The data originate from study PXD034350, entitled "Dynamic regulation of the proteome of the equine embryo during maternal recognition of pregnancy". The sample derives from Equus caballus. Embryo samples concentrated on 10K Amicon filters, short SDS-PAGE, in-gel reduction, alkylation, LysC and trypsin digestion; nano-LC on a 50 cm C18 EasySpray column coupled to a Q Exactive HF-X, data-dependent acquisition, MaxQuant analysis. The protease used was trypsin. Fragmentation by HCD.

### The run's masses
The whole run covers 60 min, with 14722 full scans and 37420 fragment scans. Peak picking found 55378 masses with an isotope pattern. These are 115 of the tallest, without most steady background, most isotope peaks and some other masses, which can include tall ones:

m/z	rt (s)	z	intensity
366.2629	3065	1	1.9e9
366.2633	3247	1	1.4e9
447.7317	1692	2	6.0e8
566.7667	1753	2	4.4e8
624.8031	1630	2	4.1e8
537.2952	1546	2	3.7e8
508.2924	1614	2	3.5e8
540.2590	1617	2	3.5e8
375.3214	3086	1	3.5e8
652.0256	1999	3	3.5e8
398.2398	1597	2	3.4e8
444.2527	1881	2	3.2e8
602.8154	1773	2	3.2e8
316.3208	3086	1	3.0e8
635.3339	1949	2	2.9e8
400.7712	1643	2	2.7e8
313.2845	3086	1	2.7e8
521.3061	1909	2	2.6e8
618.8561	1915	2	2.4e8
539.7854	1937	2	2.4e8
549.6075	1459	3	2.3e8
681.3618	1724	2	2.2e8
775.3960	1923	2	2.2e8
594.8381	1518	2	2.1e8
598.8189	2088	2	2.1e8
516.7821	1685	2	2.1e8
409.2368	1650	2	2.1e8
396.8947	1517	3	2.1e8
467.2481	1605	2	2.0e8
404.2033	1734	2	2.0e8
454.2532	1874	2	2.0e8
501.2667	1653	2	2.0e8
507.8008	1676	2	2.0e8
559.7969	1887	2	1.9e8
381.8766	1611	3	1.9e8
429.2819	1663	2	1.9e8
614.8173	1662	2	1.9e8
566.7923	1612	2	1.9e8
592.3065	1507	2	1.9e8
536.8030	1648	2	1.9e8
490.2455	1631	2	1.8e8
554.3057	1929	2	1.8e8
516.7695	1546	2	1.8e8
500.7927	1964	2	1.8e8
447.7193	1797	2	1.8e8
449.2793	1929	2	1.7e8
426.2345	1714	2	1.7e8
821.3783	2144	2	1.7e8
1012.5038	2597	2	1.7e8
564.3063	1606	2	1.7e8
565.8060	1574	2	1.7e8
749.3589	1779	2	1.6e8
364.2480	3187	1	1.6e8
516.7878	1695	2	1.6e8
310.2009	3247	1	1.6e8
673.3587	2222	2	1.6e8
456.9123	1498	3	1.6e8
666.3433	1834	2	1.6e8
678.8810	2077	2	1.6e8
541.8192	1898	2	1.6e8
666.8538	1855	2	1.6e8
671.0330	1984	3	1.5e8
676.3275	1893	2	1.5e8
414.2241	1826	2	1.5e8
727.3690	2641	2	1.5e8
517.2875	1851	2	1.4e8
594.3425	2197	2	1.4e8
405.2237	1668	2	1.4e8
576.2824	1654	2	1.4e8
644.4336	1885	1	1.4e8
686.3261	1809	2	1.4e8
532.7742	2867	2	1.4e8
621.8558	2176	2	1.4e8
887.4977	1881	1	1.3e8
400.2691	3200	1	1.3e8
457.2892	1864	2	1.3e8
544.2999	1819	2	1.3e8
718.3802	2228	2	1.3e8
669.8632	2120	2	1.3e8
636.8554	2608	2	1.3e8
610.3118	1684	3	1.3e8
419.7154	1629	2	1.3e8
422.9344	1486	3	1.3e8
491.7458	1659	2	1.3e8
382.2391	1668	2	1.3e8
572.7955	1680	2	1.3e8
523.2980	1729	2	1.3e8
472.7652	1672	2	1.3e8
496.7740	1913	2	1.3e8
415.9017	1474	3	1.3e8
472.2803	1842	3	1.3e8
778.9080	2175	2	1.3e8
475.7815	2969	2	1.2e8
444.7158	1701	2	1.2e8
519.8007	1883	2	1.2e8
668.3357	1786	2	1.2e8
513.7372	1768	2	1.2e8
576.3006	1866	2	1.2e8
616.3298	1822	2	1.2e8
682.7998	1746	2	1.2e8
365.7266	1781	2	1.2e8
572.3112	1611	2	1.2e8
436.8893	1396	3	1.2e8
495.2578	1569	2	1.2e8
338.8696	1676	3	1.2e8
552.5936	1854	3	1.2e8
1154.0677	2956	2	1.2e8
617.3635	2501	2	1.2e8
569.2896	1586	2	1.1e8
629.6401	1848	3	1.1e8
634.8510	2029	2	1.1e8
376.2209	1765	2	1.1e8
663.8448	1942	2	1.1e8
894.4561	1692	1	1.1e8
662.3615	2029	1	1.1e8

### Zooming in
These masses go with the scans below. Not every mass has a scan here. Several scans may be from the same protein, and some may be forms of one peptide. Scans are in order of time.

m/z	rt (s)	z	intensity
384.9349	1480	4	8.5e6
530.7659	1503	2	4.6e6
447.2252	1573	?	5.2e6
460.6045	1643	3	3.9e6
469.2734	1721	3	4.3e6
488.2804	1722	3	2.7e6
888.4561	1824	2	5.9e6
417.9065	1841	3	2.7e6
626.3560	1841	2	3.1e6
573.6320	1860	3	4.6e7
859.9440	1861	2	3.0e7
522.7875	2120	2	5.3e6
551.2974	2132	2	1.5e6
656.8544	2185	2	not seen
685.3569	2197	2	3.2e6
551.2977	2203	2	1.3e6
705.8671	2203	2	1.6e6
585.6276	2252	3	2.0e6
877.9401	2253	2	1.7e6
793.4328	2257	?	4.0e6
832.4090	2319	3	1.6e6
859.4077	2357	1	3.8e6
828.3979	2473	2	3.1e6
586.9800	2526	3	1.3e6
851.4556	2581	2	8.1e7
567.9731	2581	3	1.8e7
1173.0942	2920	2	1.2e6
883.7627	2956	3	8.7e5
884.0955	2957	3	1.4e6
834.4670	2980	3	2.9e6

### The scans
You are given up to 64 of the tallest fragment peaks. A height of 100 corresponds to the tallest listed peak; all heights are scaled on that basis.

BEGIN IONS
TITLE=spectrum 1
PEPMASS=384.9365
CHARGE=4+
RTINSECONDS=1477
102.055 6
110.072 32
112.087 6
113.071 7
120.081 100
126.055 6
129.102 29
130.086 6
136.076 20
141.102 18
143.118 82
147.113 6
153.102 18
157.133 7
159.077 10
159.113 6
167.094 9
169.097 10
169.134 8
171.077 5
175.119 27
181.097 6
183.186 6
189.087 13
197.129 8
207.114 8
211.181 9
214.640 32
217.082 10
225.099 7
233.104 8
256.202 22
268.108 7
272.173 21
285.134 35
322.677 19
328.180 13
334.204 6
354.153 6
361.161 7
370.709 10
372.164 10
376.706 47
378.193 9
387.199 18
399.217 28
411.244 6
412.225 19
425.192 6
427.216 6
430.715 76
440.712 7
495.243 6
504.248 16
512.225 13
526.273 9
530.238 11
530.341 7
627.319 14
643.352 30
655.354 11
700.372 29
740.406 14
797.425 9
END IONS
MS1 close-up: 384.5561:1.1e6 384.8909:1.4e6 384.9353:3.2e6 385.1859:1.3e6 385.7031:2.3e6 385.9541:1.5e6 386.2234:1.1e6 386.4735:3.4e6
Best match: FHSASFSETDRPR (almost certain)
Fragment assignments:
102.055	E immonium
110.072	H immonium
112.087	R-NH3 immonium
120.081	F immonium
159.077	SA internal
175.119	y1
189.087	SE-CO internal
214.640	y3++
217.082	SE internal
225.099	HS internal
272.173	y2
285.134	b2
322.677	y5++
354.153	b3-H2O
372.164	b3
378.193	y6-H2O++
387.199	y6++
411.244	y3-NH3
425.192	b4-H2O
430.715	y7++
495.243	y8-H2O++
504.248	y8++
512.225	b5-H2O
526.273	y4-NH3
530.238	b5
627.319	y5-NH3

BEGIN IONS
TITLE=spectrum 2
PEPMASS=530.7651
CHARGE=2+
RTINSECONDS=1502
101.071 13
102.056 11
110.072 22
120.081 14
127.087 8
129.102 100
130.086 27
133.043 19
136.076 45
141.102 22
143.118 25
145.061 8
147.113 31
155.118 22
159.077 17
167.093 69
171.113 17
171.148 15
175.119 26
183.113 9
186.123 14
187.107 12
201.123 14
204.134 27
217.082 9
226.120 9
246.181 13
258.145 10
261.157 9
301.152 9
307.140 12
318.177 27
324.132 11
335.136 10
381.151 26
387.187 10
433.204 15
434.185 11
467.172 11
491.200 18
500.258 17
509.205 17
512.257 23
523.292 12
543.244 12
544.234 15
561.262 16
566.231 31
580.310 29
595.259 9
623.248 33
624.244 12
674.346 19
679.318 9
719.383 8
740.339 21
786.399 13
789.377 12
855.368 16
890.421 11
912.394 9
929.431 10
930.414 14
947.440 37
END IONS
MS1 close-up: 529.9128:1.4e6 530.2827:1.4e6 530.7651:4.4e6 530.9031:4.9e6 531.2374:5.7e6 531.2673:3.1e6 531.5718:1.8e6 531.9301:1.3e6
Best match: IGTDIQD[Carbamidomethyl]NK (less likely); or IGTDIQDNK[Carbamidomethyl] (less likely)
Fragment assignments for the leading candidate:
101.071	Q immonium
129.102	y1-H2O
130.086	y1-NH3
143.118	a2
147.113	y1
171.113	b2
261.157	y2
387.187	b4
433.204	y3
544.234	y4-NH3
561.262	y4
674.346	y5
789.377	y6
890.421	y7
929.431	y8-H2O
930.414	y8-NH3
947.440	y8

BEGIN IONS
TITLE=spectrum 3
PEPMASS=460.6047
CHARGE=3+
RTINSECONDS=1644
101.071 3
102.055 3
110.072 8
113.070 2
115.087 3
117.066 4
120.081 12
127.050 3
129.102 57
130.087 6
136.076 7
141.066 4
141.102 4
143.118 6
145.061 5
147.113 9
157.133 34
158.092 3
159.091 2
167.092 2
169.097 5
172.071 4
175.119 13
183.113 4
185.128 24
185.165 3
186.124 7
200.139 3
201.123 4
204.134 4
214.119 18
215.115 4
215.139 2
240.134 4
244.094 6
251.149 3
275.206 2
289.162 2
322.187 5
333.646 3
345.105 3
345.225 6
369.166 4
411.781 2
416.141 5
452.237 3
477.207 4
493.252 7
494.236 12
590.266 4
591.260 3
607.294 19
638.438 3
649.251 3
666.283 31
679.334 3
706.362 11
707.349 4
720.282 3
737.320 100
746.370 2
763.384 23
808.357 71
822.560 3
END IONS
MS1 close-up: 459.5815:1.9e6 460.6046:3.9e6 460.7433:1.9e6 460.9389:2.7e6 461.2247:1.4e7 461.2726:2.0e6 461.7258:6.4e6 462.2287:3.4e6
Best match: GSGNLEAIHIIKK (highly likely)
Fragment assignments:
102.055	E immonium
110.072	H immonium
117.066	a2
127.050	b2-H2O
129.102	y1-H2O
130.087	y1-NH3
145.061	b2
147.113	y1
275.206	y2
411.781	y7++
638.438	y5
822.560	y7

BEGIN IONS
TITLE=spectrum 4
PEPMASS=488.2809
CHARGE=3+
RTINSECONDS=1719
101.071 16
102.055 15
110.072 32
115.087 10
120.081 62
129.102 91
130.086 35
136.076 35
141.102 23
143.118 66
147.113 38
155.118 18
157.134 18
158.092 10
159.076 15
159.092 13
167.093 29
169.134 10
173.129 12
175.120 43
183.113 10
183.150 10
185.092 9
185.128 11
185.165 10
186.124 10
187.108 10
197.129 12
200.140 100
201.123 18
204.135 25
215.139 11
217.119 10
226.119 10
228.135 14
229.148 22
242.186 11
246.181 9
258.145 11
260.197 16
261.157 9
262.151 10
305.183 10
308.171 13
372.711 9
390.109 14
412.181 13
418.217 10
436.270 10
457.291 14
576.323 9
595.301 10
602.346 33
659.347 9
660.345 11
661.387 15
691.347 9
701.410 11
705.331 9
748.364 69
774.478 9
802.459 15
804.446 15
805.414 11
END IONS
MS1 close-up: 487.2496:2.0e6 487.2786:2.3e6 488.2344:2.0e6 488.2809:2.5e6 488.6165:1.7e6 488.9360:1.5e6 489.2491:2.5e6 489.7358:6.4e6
Best match: KIH[Carbamidomethyl]PQTVIAGWR (highly likely)
Fragment assignments:
101.071	Q immonium
110.072	H immonium
158.092	y1-NH3
159.092	W immonium
175.120	y1
242.186	b2
372.711	b6-H2O++
418.217	y3
436.270	b3
602.346	y5
659.347	y11-NH3++
661.387	b5
701.410	y6
802.459	y7

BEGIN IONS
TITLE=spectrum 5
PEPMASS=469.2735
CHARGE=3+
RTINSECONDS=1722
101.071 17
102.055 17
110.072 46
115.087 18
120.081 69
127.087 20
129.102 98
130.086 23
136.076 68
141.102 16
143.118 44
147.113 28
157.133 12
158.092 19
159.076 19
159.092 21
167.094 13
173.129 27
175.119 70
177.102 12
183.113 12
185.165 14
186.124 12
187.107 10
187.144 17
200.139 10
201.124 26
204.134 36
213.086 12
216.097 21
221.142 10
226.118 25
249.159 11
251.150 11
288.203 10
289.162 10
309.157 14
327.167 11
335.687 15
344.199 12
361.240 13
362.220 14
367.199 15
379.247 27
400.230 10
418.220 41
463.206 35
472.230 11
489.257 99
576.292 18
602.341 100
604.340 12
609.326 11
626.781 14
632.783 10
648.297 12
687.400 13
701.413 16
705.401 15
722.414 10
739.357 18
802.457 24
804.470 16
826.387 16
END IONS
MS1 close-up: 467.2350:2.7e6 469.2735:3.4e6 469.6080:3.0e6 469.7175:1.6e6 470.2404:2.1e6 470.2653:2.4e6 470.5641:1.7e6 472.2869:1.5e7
Compared with scan 4, this peptide measures about 57.02 Da lighter. Recurring here: that scan's y1, y3, y5, y6 and y7. Shifted by that mass: that scan's b3 to 379.247.
Best match: KIHPQTVIAGWR (almost certain)
Fragment assignments:
101.071	Q immonium
110.072	H immonium
158.092	y1-NH3
159.092	W immonium
175.119	y1
309.157	PQT-H2O internal
327.167	PQT internal
344.199	b6-H2O++
362.220	b3-NH3
379.247	b3
418.220	y3
472.230	y4-NH3
489.257	y4
602.341	y5
687.400	b6-H2O
701.413	y6
705.401	b6
802.457	y7
804.470	b7

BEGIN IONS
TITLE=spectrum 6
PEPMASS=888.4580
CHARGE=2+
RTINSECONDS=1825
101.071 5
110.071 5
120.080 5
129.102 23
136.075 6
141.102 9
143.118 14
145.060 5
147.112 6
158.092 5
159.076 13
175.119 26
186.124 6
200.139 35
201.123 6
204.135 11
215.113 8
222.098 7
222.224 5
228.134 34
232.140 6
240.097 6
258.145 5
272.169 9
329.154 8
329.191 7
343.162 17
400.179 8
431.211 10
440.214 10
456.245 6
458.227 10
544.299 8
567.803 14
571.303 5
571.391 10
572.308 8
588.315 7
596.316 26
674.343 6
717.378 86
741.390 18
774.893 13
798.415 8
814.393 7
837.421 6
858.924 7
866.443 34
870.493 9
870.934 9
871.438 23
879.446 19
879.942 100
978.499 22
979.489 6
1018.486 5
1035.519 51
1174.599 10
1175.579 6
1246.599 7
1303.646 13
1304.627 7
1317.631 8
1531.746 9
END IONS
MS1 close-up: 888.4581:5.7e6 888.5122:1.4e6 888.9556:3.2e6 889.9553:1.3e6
Best match: unassigned

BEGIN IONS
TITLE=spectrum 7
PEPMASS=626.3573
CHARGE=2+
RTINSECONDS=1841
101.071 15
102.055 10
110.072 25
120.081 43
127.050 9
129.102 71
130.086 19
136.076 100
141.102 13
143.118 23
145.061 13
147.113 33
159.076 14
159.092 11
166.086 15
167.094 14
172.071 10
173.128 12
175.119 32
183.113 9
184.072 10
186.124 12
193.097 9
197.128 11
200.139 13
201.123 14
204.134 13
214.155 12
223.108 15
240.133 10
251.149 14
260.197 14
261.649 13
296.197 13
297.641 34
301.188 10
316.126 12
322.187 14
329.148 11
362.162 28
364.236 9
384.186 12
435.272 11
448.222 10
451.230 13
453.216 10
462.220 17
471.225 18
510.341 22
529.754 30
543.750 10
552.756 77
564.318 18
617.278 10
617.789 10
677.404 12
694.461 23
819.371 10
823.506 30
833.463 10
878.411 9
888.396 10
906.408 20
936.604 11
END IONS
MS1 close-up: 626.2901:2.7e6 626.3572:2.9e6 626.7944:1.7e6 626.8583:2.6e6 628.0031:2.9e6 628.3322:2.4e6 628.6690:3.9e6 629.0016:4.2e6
Relative to scan 3, this peptide measures about 128.09 Da lighter. The peaks in common include scan 3's b2 and y1. Shifted by that mass: that scan's y5 to 510.341 (y4 here), y7 to 694.461 (y6 here).
Best match: GSGNLEAIHIIK (almost certain)
Fragment assignments:
102.055	E immonium
110.072	H immonium
127.050	b2-H2O
129.102	y1-H2O
130.086	y1-NH3
145.061	b2
147.113	y1
184.072	b3-H2O
260.197	y2
316.126	b4
510.341	y4
694.461	y6
823.506	y7

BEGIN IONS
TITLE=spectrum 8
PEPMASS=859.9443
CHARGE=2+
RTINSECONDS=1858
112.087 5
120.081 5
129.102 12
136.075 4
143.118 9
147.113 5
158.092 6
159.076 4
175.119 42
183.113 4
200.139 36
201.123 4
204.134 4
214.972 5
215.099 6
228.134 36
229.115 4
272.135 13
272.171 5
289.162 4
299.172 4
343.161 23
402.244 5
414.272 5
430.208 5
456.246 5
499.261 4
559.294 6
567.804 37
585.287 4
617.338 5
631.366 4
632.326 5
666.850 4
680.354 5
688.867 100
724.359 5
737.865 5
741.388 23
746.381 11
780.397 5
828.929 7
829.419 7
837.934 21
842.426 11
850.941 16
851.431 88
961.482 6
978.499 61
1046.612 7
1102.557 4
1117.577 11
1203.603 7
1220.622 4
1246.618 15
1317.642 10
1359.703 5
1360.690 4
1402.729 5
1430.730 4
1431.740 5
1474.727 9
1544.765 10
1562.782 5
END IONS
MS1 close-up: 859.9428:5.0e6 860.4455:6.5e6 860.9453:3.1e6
Best match: NLDIERPTYTNLNR (almost certain)
Fragment assignments:
112.087	R-NH3 immonium
136.075	Y immonium
158.092	y1-NH3
175.119	y1
200.139	a2
228.134	b2
272.135	y2-NH3
289.162	y2
343.161	b3
402.244	y3
456.246	b4
499.261	y4-NH3
559.294	y9-NH3++
567.804	y9++
585.287	b5
617.338	y5
632.326	y10++
680.354	y11-NH3++
688.867	y11++
724.359	b6-NH3
737.865	y12-NH3++
741.388	b6
746.381	y12++
780.397	y6
850.941	precursor-H2O++
851.431	precursor-NH3++
978.499	y8
1102.557	b9
1117.577	y9-NH3
1203.603	b10
1246.618	y10-NH3
1317.642	b11
1359.703	y11-NH3
1402.729	a12
1430.730	b12
1431.740	b12 isotope
1474.727	y12-NH3
1544.765	b13

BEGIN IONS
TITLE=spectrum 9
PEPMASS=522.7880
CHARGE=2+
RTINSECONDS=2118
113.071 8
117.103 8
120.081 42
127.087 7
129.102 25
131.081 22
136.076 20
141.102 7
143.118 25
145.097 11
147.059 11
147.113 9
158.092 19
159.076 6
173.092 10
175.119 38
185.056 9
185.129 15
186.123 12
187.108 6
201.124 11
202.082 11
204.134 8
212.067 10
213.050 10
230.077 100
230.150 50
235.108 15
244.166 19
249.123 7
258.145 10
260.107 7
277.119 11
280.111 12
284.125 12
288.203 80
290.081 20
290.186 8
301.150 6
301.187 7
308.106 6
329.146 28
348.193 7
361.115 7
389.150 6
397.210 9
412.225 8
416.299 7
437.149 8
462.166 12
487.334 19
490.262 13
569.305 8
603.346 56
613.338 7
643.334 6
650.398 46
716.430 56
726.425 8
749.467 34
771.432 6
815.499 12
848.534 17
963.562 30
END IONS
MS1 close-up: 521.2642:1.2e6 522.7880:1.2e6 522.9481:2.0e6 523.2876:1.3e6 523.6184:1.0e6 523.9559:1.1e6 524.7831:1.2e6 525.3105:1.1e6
Best match: DNVILSDIR (almost certain)
Fragment assignments:
158.092	y1-NH3
175.119	y1
202.082	a2
212.067	b2-H2O
213.050	b2-NH3
230.077	b2
288.203	y2
301.150	a3
329.146	b3
490.262	y4
603.346	y5
716.430	y6
815.499	y7

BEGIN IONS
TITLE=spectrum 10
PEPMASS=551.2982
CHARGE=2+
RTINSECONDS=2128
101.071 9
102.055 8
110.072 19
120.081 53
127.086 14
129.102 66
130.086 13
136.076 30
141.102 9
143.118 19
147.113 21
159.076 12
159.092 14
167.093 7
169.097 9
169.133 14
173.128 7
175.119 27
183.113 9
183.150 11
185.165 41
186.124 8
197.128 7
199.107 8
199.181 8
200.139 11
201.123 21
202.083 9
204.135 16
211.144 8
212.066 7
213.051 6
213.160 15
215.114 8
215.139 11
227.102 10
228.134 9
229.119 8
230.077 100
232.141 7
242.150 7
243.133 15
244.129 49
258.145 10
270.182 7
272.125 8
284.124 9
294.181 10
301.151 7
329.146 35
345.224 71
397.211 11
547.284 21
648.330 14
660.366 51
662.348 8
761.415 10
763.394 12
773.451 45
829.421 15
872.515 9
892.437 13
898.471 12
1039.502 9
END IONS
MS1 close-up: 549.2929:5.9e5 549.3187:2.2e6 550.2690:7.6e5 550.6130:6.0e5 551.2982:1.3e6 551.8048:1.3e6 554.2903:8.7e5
Best match: unknown

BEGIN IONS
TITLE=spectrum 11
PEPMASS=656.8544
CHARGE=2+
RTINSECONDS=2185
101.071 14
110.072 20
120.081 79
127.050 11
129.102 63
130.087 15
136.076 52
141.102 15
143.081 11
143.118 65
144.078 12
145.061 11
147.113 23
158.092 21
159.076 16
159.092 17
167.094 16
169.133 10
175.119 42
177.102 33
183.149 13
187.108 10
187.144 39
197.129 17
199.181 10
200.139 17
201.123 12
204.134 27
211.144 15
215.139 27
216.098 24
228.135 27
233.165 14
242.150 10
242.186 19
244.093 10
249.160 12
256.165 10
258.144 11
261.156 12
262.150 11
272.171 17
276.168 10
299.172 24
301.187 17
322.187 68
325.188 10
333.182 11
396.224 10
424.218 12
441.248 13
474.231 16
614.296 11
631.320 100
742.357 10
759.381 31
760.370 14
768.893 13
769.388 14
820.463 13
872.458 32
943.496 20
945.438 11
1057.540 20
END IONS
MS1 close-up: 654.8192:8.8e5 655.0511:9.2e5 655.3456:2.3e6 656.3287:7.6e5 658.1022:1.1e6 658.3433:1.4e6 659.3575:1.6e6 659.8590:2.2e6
Best match: AALNALQPPDFR (almost certain)
Fragment assignments:
101.071	Q immonium
120.081	F immonium
143.081	b2
158.092	y1-NH3
175.119	y1
256.165	b3
299.172	ALN internal
322.187	y2
424.218	b5-NH3
441.248	b5
614.296	y5-NH3
631.320	y5
742.357	y6-NH3
759.381	y6
872.458	y7
943.496	y8
1057.540	y9

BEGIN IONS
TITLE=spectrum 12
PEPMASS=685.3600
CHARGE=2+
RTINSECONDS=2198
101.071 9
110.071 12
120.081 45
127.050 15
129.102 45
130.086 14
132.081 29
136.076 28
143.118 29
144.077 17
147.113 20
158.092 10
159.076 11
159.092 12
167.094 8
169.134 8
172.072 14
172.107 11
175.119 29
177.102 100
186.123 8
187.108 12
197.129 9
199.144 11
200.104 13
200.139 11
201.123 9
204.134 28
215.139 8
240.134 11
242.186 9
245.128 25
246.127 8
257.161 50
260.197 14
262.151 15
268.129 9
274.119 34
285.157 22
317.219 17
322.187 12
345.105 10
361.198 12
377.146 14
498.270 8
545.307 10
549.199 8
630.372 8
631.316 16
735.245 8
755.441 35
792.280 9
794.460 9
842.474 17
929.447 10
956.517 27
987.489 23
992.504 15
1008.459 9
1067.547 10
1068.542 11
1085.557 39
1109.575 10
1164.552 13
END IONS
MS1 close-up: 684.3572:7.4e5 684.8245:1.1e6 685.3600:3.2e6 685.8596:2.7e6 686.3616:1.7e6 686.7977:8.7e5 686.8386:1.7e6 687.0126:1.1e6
Best match: [Carbamidomethyl]-AALNALQPPDFR (less likely); or VTFNNQRSYLK (less likely)
Fragment assignments for the leading candidate:
101.071	a1
120.081	F immonium
158.092	y1-NH3
172.107	a2
175.119	y1
200.104	b2
322.187	y2
498.270	b5
631.316	y5

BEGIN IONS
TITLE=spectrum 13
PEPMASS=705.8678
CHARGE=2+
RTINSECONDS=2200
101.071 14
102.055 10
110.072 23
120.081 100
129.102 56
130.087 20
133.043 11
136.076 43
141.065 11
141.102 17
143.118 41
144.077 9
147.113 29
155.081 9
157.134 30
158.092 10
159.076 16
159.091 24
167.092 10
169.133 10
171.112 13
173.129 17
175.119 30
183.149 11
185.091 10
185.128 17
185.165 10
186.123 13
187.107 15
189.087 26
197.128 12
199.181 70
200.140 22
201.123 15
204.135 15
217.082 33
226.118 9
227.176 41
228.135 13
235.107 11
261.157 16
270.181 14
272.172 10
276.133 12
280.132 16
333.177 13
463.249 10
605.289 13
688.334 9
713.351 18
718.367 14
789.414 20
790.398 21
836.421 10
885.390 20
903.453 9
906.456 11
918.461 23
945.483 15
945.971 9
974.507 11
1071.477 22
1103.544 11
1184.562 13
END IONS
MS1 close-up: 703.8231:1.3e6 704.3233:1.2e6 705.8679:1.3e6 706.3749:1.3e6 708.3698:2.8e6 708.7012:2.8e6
Best match: LIIWD[Carbamidomethyl]SYTTNK (highly likely)
Fragment assignments:
129.102	y1-H2O
130.087	y1-NH3
136.076	Y immonium
147.113	y1
159.091	W immonium
199.181	a2
227.176	b2
261.157	y2
463.249	y4
713.351	y6
885.390	y7
1071.477	y8
1184.562	y9

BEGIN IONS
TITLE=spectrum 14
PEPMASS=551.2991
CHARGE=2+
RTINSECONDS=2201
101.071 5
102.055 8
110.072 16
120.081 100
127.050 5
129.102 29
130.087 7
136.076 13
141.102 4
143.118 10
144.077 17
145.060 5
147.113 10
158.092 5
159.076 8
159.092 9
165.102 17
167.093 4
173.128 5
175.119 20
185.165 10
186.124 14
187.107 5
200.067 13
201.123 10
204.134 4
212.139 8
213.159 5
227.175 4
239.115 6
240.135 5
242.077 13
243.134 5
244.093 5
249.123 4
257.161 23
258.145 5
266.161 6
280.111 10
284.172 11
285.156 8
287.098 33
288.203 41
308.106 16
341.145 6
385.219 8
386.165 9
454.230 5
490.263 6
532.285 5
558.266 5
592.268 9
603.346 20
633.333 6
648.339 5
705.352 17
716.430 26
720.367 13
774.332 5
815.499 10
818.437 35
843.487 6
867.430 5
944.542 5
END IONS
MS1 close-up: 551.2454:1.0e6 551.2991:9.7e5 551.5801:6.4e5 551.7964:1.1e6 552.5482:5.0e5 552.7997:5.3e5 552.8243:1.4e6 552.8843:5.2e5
Compared with scan 9, the neutral mass is about 57.02 Da heavier. Shared peaks include that scan's y1, y2, y4, y5, y6 and y7. Shifted by that mass: that scan's b2 to 287.098, b3 to 386.165.
Best match: [Carbamidomethyl]-DNVILSDIR (about even); or D[Carbamidomethyl]NVILSDIR (less likely)
Fragment assignments for the leading candidate:
145.060	a1
158.092	y1-NH3
175.119	y1
287.098	b2
288.203	y2
385.219	y3-H2O
386.165	b3
490.263	y4
603.346	y5
716.430	y6
815.499	y7

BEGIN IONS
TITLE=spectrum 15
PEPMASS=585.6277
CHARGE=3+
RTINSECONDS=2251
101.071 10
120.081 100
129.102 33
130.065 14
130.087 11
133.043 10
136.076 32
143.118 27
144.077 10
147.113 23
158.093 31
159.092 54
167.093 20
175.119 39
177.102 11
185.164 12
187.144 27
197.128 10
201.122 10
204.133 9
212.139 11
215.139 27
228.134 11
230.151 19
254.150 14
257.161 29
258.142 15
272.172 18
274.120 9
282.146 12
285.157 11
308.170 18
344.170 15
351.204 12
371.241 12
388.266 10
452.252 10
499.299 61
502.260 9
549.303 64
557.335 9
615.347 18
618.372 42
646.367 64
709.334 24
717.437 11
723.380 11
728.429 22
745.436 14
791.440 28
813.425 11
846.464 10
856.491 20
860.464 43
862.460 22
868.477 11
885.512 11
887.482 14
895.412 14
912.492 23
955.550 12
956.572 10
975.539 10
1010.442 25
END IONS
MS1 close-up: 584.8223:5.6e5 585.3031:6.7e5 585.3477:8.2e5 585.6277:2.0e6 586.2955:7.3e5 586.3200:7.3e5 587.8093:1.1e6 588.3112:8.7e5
Best match: RTIQFVDWC[Carbamidomethyl]PTGFK (almost certain)
Fragment assignments:
101.071	Q immonium
120.081	F immonium
129.102	y1-H2O
130.087	y1-NH3
133.043	C(cam) immonium
147.113	y1
159.092	W immonium
351.204	y3
371.241	b3
452.252	y4
499.299	b4
549.303	y5
618.372	a5
646.367	b5
709.334	y6
717.437	a6
745.436	b6
860.464	b7
895.412	y7
1010.442	y8

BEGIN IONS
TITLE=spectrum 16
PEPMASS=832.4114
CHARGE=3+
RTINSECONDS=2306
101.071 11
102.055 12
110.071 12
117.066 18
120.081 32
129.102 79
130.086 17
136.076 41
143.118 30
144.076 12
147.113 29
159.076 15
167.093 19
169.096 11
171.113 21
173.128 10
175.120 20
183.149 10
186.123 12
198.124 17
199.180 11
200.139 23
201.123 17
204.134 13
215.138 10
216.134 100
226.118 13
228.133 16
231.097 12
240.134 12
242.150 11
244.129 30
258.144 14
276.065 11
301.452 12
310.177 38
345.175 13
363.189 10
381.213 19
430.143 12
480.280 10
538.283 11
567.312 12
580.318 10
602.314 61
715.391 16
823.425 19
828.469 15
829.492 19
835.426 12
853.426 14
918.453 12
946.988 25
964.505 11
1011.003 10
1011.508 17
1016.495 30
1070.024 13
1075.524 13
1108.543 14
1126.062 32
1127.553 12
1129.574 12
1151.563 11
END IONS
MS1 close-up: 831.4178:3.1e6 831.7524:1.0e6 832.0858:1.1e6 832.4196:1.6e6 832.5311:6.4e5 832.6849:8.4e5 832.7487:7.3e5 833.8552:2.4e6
Best match: KPPDHIFQSGPC[Carbamidomethyl]IYSDILDYK with an M+2 precursor (highly likely)
Fragment assignments:
101.071	Q immonium
110.071	H immonium
120.081	F immonium
129.102	y1-H2O
130.086	y1-NH3
136.076	Y immonium
147.113	y1
310.177	y2
538.283	y4
835.426	y7-H2O
853.426	y7
1016.495	y8
1129.574	y9

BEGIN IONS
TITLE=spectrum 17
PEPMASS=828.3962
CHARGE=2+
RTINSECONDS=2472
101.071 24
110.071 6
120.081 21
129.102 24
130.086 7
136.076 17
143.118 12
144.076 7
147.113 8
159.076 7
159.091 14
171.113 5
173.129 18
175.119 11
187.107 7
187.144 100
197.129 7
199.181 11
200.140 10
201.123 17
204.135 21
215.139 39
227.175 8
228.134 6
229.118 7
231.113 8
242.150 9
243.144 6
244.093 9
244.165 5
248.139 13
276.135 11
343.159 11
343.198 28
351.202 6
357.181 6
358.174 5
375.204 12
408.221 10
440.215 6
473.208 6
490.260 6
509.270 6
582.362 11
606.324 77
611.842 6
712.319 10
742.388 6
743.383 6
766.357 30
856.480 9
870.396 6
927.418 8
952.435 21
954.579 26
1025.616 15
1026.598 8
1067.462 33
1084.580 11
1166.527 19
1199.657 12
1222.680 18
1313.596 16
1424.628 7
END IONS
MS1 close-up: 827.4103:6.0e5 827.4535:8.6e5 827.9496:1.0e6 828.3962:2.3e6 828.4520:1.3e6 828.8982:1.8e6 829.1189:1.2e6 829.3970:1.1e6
Best match: not identified

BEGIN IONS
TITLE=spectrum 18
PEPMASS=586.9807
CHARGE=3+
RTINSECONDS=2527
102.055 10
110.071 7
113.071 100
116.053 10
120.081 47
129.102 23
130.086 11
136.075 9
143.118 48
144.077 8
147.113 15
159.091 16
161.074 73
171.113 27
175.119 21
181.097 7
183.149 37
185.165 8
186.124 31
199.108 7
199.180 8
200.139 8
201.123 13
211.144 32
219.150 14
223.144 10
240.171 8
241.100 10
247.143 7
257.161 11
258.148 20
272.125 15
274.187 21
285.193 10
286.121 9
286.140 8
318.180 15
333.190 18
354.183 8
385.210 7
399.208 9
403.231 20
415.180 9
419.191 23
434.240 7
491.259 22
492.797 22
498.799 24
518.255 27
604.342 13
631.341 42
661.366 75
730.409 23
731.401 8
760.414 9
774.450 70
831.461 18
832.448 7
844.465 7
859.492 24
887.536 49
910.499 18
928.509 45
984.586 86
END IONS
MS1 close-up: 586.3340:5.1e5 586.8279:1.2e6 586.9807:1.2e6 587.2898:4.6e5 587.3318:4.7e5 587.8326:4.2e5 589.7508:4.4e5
Best match: AVFVDLE[Carbamidomethyl]PTVIDEVR (less likely); or AVFVD[Carbamidomethyl]LEPTVIDEVR (less likely)
Fragment assignments for the leading candidate:
102.055	E immonium
120.081	F immonium
143.118	a2
171.113	b2
175.119	y1
257.161	y2-NH3
274.187	y2
318.180	b3
403.231	y3
415.180	DLE[Carbamidomethyl] internal
518.255	y4
631.341	y5
730.409	y6
831.461	y7
910.499	y8-H2O
928.509	y8

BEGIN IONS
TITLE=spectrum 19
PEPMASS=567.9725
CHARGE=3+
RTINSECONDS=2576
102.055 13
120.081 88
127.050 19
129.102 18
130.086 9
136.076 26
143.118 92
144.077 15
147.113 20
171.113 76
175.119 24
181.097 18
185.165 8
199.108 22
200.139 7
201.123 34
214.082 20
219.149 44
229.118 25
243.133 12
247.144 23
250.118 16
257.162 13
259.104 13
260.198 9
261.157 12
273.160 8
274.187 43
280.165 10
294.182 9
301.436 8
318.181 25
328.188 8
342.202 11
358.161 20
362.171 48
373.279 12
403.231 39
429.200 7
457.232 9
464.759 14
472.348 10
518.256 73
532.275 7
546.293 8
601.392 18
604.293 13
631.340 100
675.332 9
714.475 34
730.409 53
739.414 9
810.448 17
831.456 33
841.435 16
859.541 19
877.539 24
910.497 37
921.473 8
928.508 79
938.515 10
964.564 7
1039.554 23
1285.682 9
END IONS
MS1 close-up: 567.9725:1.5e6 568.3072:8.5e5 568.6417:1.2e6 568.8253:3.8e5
Best match: AVFVDLEPTVIDEVR (almost certain)
Fragment assignments:
102.055	E immonium
120.081	F immonium
143.118	a2
171.113	b2
175.119	y1
181.097	PT-H2O internal
199.108	PT internal
201.123	TV internal
219.149	VF-CO internal
229.118	DL internal
243.133	LE internal
247.144	VF internal
257.162	y2-NH3
274.187	y2
318.181	b3
328.188	VDL internal
358.161	DLE internal
362.171	FVD internal
403.231	y3
457.232	VDLE internal
464.759	y8++
518.256	y4
532.275	b5
631.340	y5
730.409	y6
831.456	y7
910.497	y8-H2O
928.508	y8

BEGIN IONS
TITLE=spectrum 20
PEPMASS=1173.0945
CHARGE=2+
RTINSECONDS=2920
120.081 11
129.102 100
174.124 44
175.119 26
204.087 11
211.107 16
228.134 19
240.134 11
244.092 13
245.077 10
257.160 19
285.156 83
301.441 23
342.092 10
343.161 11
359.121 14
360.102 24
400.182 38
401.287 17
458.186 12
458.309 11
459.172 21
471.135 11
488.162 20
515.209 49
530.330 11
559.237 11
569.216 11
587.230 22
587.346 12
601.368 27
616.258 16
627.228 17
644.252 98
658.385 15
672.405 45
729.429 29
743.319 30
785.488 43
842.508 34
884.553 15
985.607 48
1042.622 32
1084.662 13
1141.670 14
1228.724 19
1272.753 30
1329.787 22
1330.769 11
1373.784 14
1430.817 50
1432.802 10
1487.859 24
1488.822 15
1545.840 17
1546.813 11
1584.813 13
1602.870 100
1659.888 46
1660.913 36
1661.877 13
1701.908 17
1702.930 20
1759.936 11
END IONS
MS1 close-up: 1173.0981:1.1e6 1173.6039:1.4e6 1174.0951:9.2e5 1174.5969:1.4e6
Best match: [Carbamidomethyl]-VQDDEVGDGTTSVTVLAAELLR (about even); or VQDD[Carbamidomethyl]EVGDGTTSVTVLAAELLR (less likely); or VQD[Carbamidomethyl]DEVGDGTTSVTVLAAELLR (less likely); or VQDDE[Carbamidomethyl]VGDGTTSVTVLAAELLR (less likely)
Fragment assignments for the leading candidate:
129.102	a1
175.119	y1
244.092	QD internal
245.077	DE internal
257.160	a2
285.156	b2
342.092	DDE-H2O internal
359.121	QDD internal
360.102	DDE internal
400.182	b3
401.287	y3
459.172	DDEV internal
488.162	QDDE internal
515.209	b4
530.330	y4
601.368	y5
616.258	a5
627.228	b5-NH3
644.252	b5
672.405	y6
743.319	b6
785.488	y7
884.553	y8
985.607	y9
1084.662	y10
1272.753	y12
1373.784	y13
1430.817	y14
1545.840	y15
1602.870	y16

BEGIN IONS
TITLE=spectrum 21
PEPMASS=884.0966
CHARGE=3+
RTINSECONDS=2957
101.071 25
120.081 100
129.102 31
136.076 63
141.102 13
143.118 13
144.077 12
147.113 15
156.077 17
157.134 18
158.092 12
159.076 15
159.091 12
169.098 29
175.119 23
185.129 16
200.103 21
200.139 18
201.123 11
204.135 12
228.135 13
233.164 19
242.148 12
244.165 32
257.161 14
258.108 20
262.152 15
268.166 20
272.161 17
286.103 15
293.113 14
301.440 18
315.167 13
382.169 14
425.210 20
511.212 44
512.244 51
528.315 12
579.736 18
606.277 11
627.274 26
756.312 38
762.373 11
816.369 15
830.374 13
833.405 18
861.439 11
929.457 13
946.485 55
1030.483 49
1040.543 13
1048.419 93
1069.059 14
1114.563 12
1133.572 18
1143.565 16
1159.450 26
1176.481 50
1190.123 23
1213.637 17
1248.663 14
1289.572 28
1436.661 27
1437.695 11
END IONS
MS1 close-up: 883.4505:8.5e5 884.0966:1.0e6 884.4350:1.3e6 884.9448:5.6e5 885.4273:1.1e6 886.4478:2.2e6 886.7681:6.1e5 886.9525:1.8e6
Best match: ALYEELNLPAVFLQYEEDSYSR with an M+1 precursor (almost certain)
Fragment assignments:
101.071	Q immonium
120.081	F immonium
136.076	Y immonium
141.102	PA-CO internal
157.134	a2
158.092	y1-NH3
169.098	PA internal
175.119	y1
185.129	b2
200.139	LN-CO internal
228.135	LN internal
242.148	LQ internal
262.152	y2
268.166	PAV internal
293.113	YE internal
425.210	y3
512.244	y4
528.315	PAVFL internal
579.736	y9-H2O++
606.277	b5
627.274	y5
756.312	y6
816.369	b7-NH3
833.405	b7
929.457	b8-NH3
946.485	b8
1048.419	y8
1114.563	b10
1159.450	y9-NH3
1176.481	y9
1213.637	b11
1289.572	y10
1436.661	y11

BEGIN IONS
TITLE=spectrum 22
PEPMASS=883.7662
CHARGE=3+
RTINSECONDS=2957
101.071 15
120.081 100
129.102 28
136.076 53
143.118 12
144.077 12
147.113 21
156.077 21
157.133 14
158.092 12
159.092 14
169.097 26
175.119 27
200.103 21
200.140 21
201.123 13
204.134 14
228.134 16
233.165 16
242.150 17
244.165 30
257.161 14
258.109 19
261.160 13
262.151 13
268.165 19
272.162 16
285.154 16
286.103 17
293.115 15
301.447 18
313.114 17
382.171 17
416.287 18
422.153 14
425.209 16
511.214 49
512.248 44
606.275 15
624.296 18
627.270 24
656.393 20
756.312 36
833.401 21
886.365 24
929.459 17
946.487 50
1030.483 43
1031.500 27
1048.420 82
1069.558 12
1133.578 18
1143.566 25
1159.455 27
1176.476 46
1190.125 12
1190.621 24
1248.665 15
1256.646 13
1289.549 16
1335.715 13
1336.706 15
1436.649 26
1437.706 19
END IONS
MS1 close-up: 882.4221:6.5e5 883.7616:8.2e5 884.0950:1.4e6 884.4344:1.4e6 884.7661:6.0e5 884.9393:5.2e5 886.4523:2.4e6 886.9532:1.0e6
Best match: ALYEELNLPAVFLQYEEDSYSR (almost certain)
Fragment assignments:
101.071	Q immonium
120.081	F immonium
136.076	Y immonium
157.133	a2
158.092	y1-NH3
169.097	PA internal
175.119	y1
200.140	LN-CO internal
228.134	LN internal
233.165	FL-CO internal
242.150	LQ internal
261.160	FL internal
262.151	y2
268.165	PAV internal
293.115	YE internal
422.153	YEE internal
425.209	y3
512.248	y4
606.275	b5
627.270	y5
756.312	y6
833.401	b7
929.459	b8-NH3
946.487	b8
1048.420	y8
1159.455	y9-NH3
1176.476	y9
1289.549	y10

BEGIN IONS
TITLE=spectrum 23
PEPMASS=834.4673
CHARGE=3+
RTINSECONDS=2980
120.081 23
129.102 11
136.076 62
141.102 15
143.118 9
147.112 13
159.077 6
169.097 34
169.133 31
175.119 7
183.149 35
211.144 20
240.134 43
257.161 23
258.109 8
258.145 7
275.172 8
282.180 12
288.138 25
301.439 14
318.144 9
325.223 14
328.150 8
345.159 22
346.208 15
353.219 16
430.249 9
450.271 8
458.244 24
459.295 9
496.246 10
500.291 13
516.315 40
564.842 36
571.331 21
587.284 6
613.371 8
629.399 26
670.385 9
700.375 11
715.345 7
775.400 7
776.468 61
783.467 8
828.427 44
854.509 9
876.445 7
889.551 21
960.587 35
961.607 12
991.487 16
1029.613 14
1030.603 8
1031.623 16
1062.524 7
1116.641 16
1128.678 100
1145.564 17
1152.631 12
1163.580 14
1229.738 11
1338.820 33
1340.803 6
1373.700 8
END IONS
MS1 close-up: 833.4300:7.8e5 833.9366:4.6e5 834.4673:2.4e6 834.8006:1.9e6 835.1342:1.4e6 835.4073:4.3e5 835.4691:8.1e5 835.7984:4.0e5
Best match: [Carbamyl]-LMGLIEQYATPLPAAIFLGLAQK (more likely than not)
Fragment assignments:
120.081	F immonium
129.102	a1
136.076	Y immonium
141.102	PA-CO internal
147.112	y1
169.097	PA internal
183.149	PL-CO internal
211.144	PL internal
240.134	PAA internal
257.161	y2-H2O
258.109	EQ internal
258.145	y2-NH3
275.172	y2
282.180	LPA internal
288.138	b2
345.159	b3
346.208	y3
353.219	LPAA internal
430.249	a4
450.271	PLPAA internal
458.244	b4
459.295	y4
516.315	y5
564.842	y11++
571.331	b5
613.371	PAAIFL internal
629.399	y6
700.375	b6
776.468	y7
828.427	b7
889.551	y8
960.587	y9
991.487	b8
1031.623	y10
1062.524	b9
1128.678	y11
1145.564	b10-H2O
1163.580	b10
1338.820	y13
1373.700	b12

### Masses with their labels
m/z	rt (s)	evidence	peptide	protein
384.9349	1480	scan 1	FHSASFSETDRPR	TDH
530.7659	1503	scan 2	IGTDIQD[Carbamidomethyl]NK (only a guess)	FDPS, if the peptide is right
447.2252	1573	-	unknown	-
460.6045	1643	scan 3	GSGNLEAIHIIKK	CCT2
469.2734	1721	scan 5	KIHPQTVIAGWR	CCT2
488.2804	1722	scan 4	KIH[Carbamidomethyl]PQTVIAGWR	CCT2
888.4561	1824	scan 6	unknown	-
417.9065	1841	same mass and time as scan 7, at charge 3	GSGNLEAIHIIK	CCT2
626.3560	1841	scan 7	GSGNLEAIHIIK	CCT2
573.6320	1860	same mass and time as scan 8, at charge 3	NLDIERPTYTNLNR	Uncharacterized protein (F7ANC9)
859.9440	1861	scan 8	NLDIERPTYTNLNR	Uncharacterized protein (F7ANC9)
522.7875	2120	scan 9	DNVILSDIR	TDH
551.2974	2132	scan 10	unknown	-
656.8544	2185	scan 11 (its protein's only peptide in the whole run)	AALNALQPPDFR	Vacuolar ATPase assembly integral membrane protein VMA21 (A0A3Q2IB77) (rests on one peptide)
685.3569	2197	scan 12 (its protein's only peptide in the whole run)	[Carbamidomethyl]-AALNALQPPDFR (only a guess)	Vacuolar ATPase assembly integral membrane protein VMA21 (A0A3Q2IB77), if the peptide is right (rests on one peptide)
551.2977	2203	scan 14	[Carbamidomethyl]-DNVILSDIR (uncertain)	TDH, if the peptide is right
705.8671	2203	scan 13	LIIWD[Carbamidomethyl]SYTTNK	GNB1
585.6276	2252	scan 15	RTIQFVDWC[Carbamidomethyl]PTGFK	Uncharacterized protein (F7ANC9)
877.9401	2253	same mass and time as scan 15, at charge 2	RTIQFVDWC[Carbamidomethyl]PTGFK	Uncharacterized protein (F7ANC9)
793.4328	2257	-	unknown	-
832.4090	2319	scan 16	KPPDHIFQSGPC[Carbamidomethyl]IYSDILDYK with an M+2 precursor	TDH
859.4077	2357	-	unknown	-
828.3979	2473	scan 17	unknown	-
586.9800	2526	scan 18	AVFVDLE[Carbamidomethyl]PTVIDEVR (only a guess)	Uncharacterized protein (F7ANC9), if the peptide is right
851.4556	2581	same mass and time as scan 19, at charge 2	AVFVDLEPTVIDEVR	Uncharacterized protein (F7ANC9)
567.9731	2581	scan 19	AVFVDLEPTVIDEVR	Uncharacterized protein (F7ANC9)
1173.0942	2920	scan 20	[Carbamidomethyl]-VQDDEVGDGTTSVTVLAAELLR (only a guess)	CCT2, if the peptide is right
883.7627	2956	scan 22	ALYEELNLPAVFLQYEEDSYSR	FDPS
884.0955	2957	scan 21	ALYEELNLPAVFLQYEEDSYSR with an M+1 precursor	FDPS
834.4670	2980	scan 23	[Carbamyl]-LMGLIEQYATPLPAAIFLGLAQK (uncertain)	FDPS, if the peptide is right

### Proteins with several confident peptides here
- Scans 1, 9 and 16: 3 peptides of L-threonine 3-dehydrogenase, mitochondrial (TDH, A0A9L0R4A6). These scans cover residues 45-57 and 82-111 of its 373 residues. Scan 14 may belong here too.
- Scans 3, 4, 5 and 7: 3 peptides of T-complex protein 1 subunit beta (CCT2, A0A3Q2GXR2). These scans cover residues 120-131 and 192-204 of its 538 residues. Scan 20 may belong here too.
- Scans 8, 15 and 19: 3 peptides of Uncharacterized protein (F7ANC9). These scans cover residues 253-267, 404-417 and 527-540 of its 637 residues. Scan 18 may belong here too.